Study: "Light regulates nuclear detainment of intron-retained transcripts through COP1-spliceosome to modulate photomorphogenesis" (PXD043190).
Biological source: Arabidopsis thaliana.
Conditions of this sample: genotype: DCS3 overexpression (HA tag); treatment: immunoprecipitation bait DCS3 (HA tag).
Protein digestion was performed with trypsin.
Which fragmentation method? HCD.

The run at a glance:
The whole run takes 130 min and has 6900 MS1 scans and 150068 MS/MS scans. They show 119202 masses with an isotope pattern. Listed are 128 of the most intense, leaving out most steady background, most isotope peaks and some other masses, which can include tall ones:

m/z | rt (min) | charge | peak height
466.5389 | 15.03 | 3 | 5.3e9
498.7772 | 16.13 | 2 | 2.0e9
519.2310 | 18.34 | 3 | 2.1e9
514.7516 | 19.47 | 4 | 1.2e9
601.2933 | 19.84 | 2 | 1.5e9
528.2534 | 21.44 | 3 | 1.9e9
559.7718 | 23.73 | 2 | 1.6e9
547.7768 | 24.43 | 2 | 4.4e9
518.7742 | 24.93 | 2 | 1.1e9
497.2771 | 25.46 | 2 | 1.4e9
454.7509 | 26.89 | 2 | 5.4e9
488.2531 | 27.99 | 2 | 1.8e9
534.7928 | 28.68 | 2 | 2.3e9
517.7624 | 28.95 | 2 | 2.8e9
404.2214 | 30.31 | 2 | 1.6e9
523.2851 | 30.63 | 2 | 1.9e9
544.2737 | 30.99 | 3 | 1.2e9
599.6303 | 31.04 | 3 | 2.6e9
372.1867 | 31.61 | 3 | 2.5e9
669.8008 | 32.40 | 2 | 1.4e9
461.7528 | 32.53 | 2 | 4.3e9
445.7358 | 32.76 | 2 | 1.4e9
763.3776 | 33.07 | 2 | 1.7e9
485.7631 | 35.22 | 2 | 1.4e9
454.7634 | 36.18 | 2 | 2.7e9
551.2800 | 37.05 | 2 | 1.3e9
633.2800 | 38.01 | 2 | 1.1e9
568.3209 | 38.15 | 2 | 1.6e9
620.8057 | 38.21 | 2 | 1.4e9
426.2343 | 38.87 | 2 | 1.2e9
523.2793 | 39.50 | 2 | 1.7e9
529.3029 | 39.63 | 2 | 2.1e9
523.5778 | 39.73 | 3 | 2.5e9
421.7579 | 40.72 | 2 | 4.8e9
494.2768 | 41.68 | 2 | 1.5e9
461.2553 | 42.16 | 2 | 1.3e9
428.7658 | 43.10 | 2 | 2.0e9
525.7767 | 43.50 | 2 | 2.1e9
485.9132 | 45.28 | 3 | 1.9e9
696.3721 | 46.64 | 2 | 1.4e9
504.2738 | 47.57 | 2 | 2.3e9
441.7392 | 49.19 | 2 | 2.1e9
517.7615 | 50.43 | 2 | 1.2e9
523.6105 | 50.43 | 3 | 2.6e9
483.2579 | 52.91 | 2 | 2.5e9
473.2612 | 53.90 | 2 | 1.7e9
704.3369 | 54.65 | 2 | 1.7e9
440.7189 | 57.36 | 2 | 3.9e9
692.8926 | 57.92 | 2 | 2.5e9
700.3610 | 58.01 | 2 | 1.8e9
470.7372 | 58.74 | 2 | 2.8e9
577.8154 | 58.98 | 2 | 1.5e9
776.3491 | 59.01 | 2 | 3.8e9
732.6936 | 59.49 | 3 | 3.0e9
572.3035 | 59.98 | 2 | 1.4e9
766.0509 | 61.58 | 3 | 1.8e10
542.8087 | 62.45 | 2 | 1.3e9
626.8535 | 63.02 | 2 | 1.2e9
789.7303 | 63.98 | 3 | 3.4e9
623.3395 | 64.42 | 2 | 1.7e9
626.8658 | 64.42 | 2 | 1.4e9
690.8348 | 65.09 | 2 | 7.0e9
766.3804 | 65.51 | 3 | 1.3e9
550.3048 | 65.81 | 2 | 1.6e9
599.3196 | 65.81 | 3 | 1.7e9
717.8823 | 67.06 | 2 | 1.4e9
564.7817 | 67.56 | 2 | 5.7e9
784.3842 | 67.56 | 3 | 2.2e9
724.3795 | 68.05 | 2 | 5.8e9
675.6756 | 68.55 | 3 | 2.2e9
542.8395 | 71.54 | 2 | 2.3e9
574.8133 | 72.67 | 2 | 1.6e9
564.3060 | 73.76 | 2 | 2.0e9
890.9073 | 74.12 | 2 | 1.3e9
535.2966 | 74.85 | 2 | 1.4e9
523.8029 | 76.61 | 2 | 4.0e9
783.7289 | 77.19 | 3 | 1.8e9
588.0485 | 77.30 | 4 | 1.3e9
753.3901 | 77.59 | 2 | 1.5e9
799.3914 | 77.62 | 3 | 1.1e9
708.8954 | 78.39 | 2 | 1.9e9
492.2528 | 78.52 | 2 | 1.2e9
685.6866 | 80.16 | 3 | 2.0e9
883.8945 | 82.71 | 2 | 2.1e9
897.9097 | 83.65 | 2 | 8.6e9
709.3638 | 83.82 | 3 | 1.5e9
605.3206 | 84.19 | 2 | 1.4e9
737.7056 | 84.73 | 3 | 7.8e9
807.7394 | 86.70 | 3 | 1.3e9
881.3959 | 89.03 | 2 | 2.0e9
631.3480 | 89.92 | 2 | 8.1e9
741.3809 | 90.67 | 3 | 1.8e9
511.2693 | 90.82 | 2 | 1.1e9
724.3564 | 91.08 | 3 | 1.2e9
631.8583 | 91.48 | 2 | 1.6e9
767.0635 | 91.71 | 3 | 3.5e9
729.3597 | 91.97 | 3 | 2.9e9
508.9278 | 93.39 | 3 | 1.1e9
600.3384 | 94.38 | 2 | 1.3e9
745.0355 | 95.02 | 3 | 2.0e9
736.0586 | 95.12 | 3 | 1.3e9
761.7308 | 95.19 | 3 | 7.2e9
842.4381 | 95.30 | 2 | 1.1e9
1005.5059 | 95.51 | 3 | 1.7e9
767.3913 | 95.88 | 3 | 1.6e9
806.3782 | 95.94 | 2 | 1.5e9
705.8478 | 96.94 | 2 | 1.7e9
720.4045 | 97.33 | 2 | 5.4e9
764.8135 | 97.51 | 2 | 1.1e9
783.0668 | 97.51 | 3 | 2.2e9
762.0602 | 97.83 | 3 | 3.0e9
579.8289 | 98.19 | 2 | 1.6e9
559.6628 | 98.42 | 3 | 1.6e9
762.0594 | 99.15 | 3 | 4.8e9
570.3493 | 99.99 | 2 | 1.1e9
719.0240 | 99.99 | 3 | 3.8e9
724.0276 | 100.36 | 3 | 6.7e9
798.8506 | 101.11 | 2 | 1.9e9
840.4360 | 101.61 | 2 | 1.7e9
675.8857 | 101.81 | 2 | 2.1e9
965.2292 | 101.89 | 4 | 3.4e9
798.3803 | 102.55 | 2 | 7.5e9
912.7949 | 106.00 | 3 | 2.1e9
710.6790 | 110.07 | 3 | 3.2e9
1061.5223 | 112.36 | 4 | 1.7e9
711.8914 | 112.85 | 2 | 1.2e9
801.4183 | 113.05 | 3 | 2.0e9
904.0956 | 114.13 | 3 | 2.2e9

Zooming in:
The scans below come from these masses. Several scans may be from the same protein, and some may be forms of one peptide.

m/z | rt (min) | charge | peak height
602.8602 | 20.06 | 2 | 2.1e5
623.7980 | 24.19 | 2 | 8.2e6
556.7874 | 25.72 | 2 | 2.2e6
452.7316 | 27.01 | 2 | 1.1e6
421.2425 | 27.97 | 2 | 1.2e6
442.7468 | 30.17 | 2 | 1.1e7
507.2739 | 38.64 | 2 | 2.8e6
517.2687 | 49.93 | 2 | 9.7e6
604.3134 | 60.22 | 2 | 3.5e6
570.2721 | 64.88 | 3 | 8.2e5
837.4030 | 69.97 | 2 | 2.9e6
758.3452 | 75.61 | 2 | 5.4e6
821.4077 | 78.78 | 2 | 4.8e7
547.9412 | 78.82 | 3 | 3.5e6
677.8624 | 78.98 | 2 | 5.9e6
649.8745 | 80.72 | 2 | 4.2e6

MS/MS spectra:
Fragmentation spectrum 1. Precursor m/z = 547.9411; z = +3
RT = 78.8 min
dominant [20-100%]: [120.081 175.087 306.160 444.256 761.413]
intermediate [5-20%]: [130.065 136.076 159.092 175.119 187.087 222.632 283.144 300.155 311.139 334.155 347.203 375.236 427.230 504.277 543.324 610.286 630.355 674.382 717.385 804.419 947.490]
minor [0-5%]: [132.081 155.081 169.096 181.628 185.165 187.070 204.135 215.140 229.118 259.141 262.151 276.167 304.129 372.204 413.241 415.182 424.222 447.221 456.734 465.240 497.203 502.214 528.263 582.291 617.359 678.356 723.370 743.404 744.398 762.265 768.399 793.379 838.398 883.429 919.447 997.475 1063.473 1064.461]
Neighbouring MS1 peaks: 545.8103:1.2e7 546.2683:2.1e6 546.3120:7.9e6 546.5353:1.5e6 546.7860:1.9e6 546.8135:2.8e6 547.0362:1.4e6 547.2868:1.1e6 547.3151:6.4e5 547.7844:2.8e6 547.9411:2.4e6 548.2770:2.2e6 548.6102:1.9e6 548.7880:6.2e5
Candidate sequences:
- YFIGEIDSSSVPATR: firm, 99%
Peak assignments: 120.08 imm(F); 136.08 imm(Y); 169.10 internal PA; 175.12 y1; 187.07 internal GE; 222.63 y4^2+; 229.12 internal ID; 259.14 y2-NH3; 276.17 y2; 283.14 a2; 300.16 internal IGE; 311.14 b2; 347.20 y3; 413.24 internal IGEI; 415.18 internal GEID; 424.22 b3; 427.23 y4-NH3; 444.26 y4; 447.22 internal FIGE; 543.32 y5; 582.29 a5; 610.29 b5; 630.36 y6; 717.39 y7; 723.37 b6; 804.42 y8; 838.40 b7; 919.45 y9

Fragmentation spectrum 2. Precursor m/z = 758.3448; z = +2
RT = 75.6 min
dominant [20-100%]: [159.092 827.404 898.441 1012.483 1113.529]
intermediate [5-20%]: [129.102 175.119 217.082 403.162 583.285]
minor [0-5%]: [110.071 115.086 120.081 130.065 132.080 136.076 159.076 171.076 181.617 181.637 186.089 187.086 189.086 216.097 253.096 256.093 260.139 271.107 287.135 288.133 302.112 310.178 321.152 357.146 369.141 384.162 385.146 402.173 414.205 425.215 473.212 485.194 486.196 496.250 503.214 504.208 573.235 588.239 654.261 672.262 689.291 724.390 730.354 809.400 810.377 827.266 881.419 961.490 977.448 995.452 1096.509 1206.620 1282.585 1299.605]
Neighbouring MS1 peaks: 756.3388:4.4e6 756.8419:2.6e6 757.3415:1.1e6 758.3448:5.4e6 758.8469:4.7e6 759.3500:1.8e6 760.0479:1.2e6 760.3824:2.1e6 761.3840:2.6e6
Candidate sequences:
- TDWTNAPFSASYR: firm, 99%
Peak assignments: 120.08 imm(F); 136.08 imm(Y); 159.08 internal SA; 159.09 imm(W); 175.12 y1; 186.09 internal NA; 189.09 a2; 216.10 internal TN; 217.08 b2; 260.14 internal WT-CO; 287.14 internal TNA; 288.13 internal WT; 302.11 internal DW; 321.15 y2-NH3; 385.15 b3-H2O; 403.16 b3; 414.21 y7^2+; 425.22 y3; 473.21 internal WTNA; 486.20 b4-H2O; 496.25 y4; 504.21 b4; 583.29 y5; 672.26 b6-NH3; 689.29 b6; 730.35 y6; 809.40 y7-H2O; 810.38 y7-NH3; 827.40 y7; 881.42 y8-NH3; 898.44 y8; 995.45 y9-NH3; 1012.48 y9; 1096.51 y10-NH3; 1113.53 y10; 1282.59 y11-NH3; 1299.61 y11

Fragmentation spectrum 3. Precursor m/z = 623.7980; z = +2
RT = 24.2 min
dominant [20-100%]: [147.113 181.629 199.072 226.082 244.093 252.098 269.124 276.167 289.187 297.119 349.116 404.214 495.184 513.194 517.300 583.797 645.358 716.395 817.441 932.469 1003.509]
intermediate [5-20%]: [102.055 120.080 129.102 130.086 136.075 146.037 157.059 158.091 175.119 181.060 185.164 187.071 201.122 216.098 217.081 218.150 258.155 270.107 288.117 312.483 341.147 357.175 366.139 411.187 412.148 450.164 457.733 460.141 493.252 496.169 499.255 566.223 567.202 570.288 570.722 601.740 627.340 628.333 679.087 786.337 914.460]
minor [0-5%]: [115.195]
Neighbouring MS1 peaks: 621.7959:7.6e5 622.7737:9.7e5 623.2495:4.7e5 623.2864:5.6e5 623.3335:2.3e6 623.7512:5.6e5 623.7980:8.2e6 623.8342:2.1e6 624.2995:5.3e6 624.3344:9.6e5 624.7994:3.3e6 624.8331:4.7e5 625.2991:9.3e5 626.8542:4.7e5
Candidate sequences:
- ENADTAQLDAAK: firm, 99%
Peak assignments: 102.06 a1; 129.10 y1-H2O; 130.09 y1-NH3; 147.11 y1; 187.07 internal AD; 199.07 internal DT-H2O; 201.12 y2-NH3; 216.10 a2; 217.08 internal DT; 218.15 y2; 226.08 b2-H2O; 244.09 b2; 270.11 internal ADT-H2O; 288.12 internal ADT; 289.19 y3; 297.12 b3-H2O; 357.18 internal QLD; 404.21 y4; 412.15 b4-H2O; 457.73 y9-H2O^2+; 493.25 y10-H2O^2+; 513.19 b5-H2O; 517.30 y5; 627.34 y6-H2O; 628.33 y6-NH3; 645.36 y6; 716.40 y7; 817.44 y8; 914.46 y9-H2O; 932.47 y9; 1003.51 y10

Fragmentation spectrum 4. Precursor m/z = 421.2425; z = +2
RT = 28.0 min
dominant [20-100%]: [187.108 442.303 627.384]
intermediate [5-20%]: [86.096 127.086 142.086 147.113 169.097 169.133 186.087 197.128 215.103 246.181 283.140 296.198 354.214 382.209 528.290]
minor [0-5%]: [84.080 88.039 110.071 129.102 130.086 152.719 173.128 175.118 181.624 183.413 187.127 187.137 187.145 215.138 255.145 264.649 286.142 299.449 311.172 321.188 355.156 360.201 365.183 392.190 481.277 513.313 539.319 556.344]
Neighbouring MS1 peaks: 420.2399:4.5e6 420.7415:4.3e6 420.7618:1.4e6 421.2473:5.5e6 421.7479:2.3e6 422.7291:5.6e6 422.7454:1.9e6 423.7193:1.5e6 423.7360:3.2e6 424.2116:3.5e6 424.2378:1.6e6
Candidate sequences:
- DVANPVVK: fair, 80%
Peak assignments: 84.08 imm(K-NH3); 88.04 a1; 129.10 y1-H2O; 130.09 y1-NH3; 147.11 y1; 169.13 internal PV-CO; 186.09 internal AN; 187.11 a2; 197.13 internal PV; 215.10 b2; 246.18 y2; 283.14 internal ANP; 286.14 b3; 296.20 internal PVV; 311.17 internal NPV; 382.21 internal VANP; 442.30 y4; 539.32 y5-NH3; 556.34 y5; 627.38 y6

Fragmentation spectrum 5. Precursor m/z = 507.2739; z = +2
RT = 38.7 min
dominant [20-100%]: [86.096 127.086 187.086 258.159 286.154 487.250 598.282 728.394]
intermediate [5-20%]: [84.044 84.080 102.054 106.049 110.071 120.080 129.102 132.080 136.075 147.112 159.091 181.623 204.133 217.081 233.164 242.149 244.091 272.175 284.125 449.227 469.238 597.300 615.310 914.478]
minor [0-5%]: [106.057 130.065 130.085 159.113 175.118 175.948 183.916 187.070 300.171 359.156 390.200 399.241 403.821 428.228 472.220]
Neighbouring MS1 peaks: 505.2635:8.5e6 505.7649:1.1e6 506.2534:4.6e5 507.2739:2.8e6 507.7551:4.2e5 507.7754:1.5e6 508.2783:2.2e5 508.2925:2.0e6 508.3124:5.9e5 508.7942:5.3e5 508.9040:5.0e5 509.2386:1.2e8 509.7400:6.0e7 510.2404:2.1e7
Candidate sequences:
- VWIQPGEGK: firm, 99%
Peak assignments: 84.04 imm(E-H2O); 84.08 imm(K-NH3); 86.10 imm(L/I); 102.05 imm(E); 129.10 y1-H2O; 130.09 y1-NH3; 147.11 y1; 159.09 imm(W); 187.07 internal GE; 187.09 y4-NH3^2+; 204.13 y2; 242.15 internal IQ; 244.09 internal GEG; 258.16 a2; 272.18 internal WI-CO; 284.13 internal PGE; 286.15 b2; 300.17 internal WI; 390.20 y4; 399.24 b3; 428.23 internal WIQ; 449.23 y8-NH3^2+; 469.24 y5-H2O; 487.25 y5; 597.30 y6-H2O; 598.28 y6-NH3; 615.31 y6; 728.39 y7; 914.48 y8

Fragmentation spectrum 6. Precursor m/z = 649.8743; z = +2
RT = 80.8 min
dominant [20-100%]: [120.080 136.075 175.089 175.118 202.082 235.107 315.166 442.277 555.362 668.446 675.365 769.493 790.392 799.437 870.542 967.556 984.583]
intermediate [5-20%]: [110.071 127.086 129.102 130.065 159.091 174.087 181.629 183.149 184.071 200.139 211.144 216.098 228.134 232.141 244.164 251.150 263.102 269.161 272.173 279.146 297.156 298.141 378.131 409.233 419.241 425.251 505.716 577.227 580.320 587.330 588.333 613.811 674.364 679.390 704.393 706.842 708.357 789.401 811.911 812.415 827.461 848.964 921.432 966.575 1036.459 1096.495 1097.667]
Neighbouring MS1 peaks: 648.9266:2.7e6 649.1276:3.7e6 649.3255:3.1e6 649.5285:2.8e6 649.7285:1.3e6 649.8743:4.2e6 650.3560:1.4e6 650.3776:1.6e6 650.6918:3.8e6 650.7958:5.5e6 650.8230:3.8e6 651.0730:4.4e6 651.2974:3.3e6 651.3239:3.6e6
Candidate sequences:
- NSLNTTILPLGR: firm, 99%
Peak assignments: 174.09 a2; 175.12 y1; 183.15 internal LP-CO; 184.07 b2-H2O; 200.14 internal LN-CO; 202.08 b2; 211.14 internal LP; 216.10 internal NT; 228.13 internal LN; 232.14 y2; 297.16 b3-H2O; 298.14 b3-NH3; 315.17 b3; 425.25 y4-NH3; 442.28 y4; 555.36 y5; 668.45 y6; 769.49 y7; 870.54 y8; 966.58 y9-H2O; 967.56 y9-NH3; 984.58 y9; 1097.67 y10

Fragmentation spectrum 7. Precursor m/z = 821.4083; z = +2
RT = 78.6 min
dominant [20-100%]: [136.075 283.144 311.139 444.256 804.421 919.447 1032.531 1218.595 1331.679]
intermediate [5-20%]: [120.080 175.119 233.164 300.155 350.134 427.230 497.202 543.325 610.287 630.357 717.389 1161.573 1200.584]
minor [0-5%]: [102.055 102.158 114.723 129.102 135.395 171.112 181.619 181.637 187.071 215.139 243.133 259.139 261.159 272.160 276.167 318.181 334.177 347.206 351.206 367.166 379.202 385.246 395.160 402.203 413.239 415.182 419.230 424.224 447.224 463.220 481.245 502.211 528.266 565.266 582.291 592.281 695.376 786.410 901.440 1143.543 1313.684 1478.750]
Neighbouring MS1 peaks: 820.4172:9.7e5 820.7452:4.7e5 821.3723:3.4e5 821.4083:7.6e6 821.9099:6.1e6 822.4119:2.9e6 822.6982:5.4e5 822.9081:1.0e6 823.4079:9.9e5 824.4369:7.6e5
The same neutral mass as scan 1, in a different charge state and at about the same time. The peaks in common include scan 1's y2, y3, y4, y5, y6, y7, y8 and y9.
Candidate sequences:
- YFIGEIDSSSVPATR: firm, 99%
Peak assignments: 102.06 imm(E); 120.08 imm(F); 136.08 imm(Y); 171.11 internal IG; 175.12 y1; 187.07 internal GE; 215.14 internal EI-CO; 233.16 internal FI-CO; 243.13 internal EI; 259.14 y2-NH3; 261.16 internal FI; 276.17 y2; 283.14 a2; 300.16 internal IGE; 311.14 b2; 318.18 internal FIG; 347.21 y3; 413.24 internal IGEI; 415.18 internal GEID; 424.22 b3; 427.23 y4-NH3; 444.26 y4; 447.22 internal FIGE; 481.25 b4; 543.33 y5; 582.29 a5; 592.28 b5-H2O; 610.29 b5; 630.36 y6; 717.39 y7; 786.41 y8-H2O; 804.42 y8; 901.44 y9-H2O; 919.45 y9; 1032.53 y10; 1161.57 y11; 1200.58 y12-H2O; 1218.60 y12; 1331.68 y13; 1478.75 y14

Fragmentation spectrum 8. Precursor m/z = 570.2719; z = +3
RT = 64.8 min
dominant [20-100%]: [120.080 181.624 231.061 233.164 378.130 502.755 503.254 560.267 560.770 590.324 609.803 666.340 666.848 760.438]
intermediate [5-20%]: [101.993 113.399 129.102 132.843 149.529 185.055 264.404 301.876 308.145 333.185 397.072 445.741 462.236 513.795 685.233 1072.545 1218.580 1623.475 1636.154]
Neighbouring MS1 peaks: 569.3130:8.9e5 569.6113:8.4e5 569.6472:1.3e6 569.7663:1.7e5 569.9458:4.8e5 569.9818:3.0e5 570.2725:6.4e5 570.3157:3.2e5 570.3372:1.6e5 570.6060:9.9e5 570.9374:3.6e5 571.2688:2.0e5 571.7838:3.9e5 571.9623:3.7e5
Candidate sequences:
- DDFIVDDEGLKETGR: firm, 99%
Peak assignments: 120.08 imm(F); 231.06 b2; 333.19 y3; 378.13 b3; 462.24 y4; 502.76 y9^2+; 503.25 y9^2+ isotope; 560.27 y10^2+; 560.77 y10^2+ isotope; 590.32 y5; 609.80 y11^2+; 666.34 y12^2+; 760.44 y7; 1218.58 y11

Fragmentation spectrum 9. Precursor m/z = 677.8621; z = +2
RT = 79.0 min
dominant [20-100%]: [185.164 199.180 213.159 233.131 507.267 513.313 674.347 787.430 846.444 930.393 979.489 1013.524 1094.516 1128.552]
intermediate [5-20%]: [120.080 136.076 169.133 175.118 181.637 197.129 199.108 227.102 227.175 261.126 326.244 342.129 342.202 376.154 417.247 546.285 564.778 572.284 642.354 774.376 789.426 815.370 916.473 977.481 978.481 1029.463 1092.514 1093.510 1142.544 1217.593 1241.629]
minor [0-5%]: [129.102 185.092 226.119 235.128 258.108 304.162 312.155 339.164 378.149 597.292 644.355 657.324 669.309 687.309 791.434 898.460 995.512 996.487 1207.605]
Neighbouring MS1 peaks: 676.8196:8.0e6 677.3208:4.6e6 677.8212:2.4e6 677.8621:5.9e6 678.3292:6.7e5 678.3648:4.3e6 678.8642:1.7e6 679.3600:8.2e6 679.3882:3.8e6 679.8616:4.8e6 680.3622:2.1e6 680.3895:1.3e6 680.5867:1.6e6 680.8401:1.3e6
Candidate sequences:
- LIDPELQELER: firm, 99%
Peak assignments: 175.12 y1; 199.11 internal PE-CO; 199.18 a2; 227.10 internal PE; 227.18 b2; 258.11 internal QE; 304.16 y2; 342.13 internal DPE; 342.20 b3; 417.25 y3; 507.27 y8^2+; 546.29 y4; 564.78 y9^2+; 657.32 y5-NH3; 674.35 y5; 787.43 y6; 791.43 b7-H2O; 898.46 y7-H2O; 916.47 y7; 995.51 y8-H2O; 1013.52 y8; 1128.55 y9; 1241.63 y10

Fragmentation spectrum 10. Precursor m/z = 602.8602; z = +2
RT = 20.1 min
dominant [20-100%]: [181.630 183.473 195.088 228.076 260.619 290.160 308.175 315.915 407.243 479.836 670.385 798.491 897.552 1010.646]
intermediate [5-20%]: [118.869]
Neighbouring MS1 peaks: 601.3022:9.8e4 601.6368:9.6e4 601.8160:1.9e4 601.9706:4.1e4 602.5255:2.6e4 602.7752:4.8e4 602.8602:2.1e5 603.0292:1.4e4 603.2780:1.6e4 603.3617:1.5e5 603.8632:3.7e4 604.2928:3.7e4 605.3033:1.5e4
Candidate sequences:
- HGLVKPTPTVR: good, 90%
Peak assignments: 195.09 b2; 290.16 b3-H2O; 308.18 b3; 407.24 b4; 670.39 y6; 798.49 y7; 897.55 y8; 1010.65 y9

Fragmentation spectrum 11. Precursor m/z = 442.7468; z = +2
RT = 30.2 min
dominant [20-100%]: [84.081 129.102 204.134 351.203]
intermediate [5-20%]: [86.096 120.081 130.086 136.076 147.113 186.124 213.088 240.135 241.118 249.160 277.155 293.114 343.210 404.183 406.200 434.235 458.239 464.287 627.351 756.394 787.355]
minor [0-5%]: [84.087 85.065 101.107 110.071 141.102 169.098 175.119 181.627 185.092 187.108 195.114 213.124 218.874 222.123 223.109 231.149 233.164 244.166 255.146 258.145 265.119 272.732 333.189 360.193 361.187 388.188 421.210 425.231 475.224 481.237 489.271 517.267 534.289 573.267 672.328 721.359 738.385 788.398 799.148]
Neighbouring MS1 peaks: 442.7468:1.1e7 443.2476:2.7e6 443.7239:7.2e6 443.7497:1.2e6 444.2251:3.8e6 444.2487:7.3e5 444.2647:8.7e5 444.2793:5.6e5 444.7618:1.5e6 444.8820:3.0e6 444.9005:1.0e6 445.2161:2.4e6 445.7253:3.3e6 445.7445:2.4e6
Candidate sequences:
- KEYLFGK: firm, 99%
Peak assignments: 84.08 imm(K-NH3); 86.10 imm(L/I); 101.11 a1; 120.08 imm(F); 129.10 y1-H2O; 130.09 y1-NH3; 136.08 imm(Y); 147.11 y1; 186.12 y2-H2O; 187.11 y2-NH3; 204.13 y2; 240.14 b2-H2O; 241.12 b2-NH3; 249.16 internal YL-CO; 258.15 b2; 265.12 internal EY-CO; 277.16 internal YL; 293.11 internal EY; 351.20 y3; 388.19 internal EYL-H2O; 404.18 b3-NH3; 406.20 internal EYL; 421.21 b3; 434.24 prec-NH3^2+; 464.29 y4; 517.27 b4-NH3; 534.29 b4; 627.35 y5; 721.36 b6-NH3; 738.39 b6; 756.39 y6

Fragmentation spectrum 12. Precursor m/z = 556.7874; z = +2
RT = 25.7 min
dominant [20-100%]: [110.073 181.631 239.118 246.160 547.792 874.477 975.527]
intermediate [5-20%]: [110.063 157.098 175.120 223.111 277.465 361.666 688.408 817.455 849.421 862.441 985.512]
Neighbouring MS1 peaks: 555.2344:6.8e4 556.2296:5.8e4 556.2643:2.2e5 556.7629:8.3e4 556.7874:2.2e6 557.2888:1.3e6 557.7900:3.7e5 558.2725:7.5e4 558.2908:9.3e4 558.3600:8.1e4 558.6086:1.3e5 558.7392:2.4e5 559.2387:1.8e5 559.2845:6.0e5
Candidate sequences:
- HTGESILEAR: firm, 99%
Peak assignments: 110.07 imm(H); 175.12 y1; 239.12 b2; 246.16 y2; 547.79 prec-H2O^2+; 688.41 y6; 817.46 y7; 849.42 b8-H2O; 874.48 y8; 975.53 y9

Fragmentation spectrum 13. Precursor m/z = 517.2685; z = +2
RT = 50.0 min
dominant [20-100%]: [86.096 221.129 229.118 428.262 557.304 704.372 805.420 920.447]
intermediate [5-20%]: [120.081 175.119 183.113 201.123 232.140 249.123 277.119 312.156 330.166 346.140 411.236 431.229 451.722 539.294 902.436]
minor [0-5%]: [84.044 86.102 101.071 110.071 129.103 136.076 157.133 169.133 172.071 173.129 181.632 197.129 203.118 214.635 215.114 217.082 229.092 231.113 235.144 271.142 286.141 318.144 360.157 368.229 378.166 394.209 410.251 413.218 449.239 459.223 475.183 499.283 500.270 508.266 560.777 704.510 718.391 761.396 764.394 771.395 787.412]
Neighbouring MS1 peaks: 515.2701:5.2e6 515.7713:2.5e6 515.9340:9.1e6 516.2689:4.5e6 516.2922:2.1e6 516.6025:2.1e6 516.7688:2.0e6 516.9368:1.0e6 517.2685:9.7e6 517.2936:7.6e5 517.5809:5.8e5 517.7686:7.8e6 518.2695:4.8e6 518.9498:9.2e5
Candidate sequences:
- LDTFEPVGR: firm, 99%
Peak assignments: 84.04 imm(E-H2O); 86.10 imm(L/I); 120.08 imm(F); 169.13 internal PV-CO; 175.12 y1; 197.13 internal PV; 201.12 a2; 214.64 y4^2+; 215.11 y2-NH3; 217.08 internal DT; 221.13 internal TF-CO; 229.12 b2; 231.11 internal TF-H2O; 232.14 y2; 249.12 internal TF; 277.12 internal FE; 312.16 b3-H2O; 330.17 b3; 360.16 internal TFE-H2O; 378.17 internal TFE; 394.21 y7-H2O^2+; 410.25 y4-H2O; 411.24 y4-NH3; 428.26 y4; 451.72 y8-H2O^2+; 459.22 b4-H2O; 508.27 prec-H2O^2+; 539.29 y5-H2O; 557.30 y5; 704.37 y6; 787.41 y7-H2O; 805.42 y7; 902.44 y8-H2O; 920.45 y8

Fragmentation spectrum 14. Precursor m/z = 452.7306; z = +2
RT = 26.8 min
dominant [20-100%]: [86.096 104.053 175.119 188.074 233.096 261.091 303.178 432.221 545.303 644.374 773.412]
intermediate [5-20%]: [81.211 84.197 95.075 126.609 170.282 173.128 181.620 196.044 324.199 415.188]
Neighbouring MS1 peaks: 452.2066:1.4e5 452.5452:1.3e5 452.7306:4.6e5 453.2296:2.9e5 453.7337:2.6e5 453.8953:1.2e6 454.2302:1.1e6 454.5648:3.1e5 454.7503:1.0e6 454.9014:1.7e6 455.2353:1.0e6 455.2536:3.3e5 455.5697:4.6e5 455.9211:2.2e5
Candidate sequences:
- MEVIEQR: firm, 99%
Peak assignments: 86.10 imm(L/I); 104.05 imm(M); 175.12 y1; 233.10 a2; 261.09 b2; 303.18 y2; 432.22 y3; 545.30 y4; 644.37 y5; 773.41 y6

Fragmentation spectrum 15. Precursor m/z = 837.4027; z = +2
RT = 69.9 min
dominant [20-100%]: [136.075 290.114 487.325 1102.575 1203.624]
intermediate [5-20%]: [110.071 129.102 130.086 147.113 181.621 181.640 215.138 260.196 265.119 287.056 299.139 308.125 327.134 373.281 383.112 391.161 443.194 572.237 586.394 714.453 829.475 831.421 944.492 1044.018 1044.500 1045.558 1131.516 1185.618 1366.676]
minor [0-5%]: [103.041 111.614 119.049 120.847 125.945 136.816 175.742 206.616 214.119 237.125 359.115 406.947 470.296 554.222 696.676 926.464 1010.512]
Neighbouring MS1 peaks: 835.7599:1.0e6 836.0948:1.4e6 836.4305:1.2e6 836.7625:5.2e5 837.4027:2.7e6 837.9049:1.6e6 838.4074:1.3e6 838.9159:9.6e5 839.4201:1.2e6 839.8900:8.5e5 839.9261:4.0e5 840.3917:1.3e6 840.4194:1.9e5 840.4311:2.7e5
Candidate sequences:
- GSYYTGTDDGAVNLIK: firm, 99%
Peak assignments: 129.10 y1-H2O; 130.09 y1-NH3; 136.08 imm(Y); 147.11 y1; 214.12 internal VN; 237.13 internal YT-CO; 260.20 y2; 265.12 internal YT; 290.11 b3-H2O; 299.14 internal YY-CO; 308.13 b3; 327.13 internal YY; 373.28 y3; 470.30 y4-NH3; 487.33 y4; 554.22 b5-H2O; 572.24 b5; 586.39 y5; 714.45 y7; 829.48 y8; 1045.56 y10; 1102.58 y11; 1185.62 y12-H2O; 1203.62 y12; 1366.68 y13

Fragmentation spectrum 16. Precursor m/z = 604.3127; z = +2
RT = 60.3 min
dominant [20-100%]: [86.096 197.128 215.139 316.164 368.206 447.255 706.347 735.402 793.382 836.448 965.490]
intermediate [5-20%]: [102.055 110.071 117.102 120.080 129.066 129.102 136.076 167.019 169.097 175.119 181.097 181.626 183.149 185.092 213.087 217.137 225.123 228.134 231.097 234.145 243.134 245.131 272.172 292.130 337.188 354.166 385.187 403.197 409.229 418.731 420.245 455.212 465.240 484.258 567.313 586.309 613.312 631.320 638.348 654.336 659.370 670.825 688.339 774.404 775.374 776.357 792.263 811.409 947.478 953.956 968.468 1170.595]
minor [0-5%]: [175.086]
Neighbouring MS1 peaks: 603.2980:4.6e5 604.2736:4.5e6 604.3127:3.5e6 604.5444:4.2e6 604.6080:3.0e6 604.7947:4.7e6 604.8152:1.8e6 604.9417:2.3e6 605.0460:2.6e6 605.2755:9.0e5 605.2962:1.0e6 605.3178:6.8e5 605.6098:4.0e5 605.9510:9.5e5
Candidate sequences:
- EIETPAFSVSK: firm, 99%
Peak assignments: 86.10 imm(L/I); 102.06 a1; 120.08 imm(F); 129.10 y1-H2O; 169.10 internal PA; 213.09 internal ET-H2O; 215.14 a2; 225.12 b2-H2O; 231.10 internal ET; 234.15 y2; 243.13 b2; 316.16 internal PAF; 354.17 b3-H2O; 368.21 y7^2+; 403.20 internal PAFS; 418.73 y8^2+; 420.25 y4; 455.21 b4-H2O; 567.31 y5; 638.35 y6; 735.40 y7; 836.45 y8; 947.48 y9-H2O; 965.49 y9

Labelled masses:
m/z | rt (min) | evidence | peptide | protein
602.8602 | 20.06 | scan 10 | HGLVKPTPTVR | ABCF3
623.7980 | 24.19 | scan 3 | ENADTAQLDAAK | non-specific serine/threonine protein kinase (A0A7G2F6V9)
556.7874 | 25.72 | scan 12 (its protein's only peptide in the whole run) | HTGESILEAR | Uncharacterized protein F10D13_17 (Q9C786) (rests on one peptide)
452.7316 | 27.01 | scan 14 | MEVIEQR | MXI10.2
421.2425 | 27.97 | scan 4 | DVANPVVK (uncertain) | SLD1, if the peptide is right
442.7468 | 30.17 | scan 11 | KEYLFGK | XTH12 (or a close relative)
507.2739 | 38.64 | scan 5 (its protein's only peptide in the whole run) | VWIQPGEGK | RPS9M (rests on one peptide)
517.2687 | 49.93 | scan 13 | LDTFEPVGR | non-specific serine/threonine protein kinase (A0A7G2F6V9)
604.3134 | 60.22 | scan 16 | EIETPAFSVSK | non-specific serine/threonine protein kinase (A0A7G2F6V9)
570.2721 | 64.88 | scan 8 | DDFIVDDEGLKETGR | MXI10.2
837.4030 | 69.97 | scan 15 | GSYYTGTDDGAVNLIK | non-specific serine/threonine protein kinase (A0A7G2F6V9)
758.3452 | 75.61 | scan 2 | TDWTNAPFSASYR | XTH12
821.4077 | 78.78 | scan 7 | YFIGEIDSSSVPATR | CYTB5-E
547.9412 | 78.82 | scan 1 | YFIGEIDSSSVPATR | CYTB5-E
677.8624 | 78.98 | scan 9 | LIDPELQELER | non-specific serine/threonine protein kinase (A0A7G2F6V9)
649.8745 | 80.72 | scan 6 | NSLNTTILPLGR | non-specific serine/threonine protein kinase (A0A7G2F6V9)

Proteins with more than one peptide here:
- Scans 2 and 11: 2 peptides of Probable xyloglucan endotransglucosylase/hydrolase protein 12 (XTH12, Q9FKL9). These scans cover residues 65-71 and 204-216 of its 285 residues. 1 of the peptides could also come from a close relative.
- Scans 3, 6, 9, 13, 15 and 16: 6 peptides of non-specific serine/threonine protein kinase (AT9943_LOCUS18925, A0A7G2F6V9). These scans cover residues 347-355, 389-400, 481-491, 547-558, 587-602 and 657-667 of its 1193 residues.
- Scans 8 and 14: 2 peptides of Alpha/beta-Hydrolases superfamily protein (MXI10.2, F4KA67). These scans cover residues 52-58 and 279-293 of its 337 residues.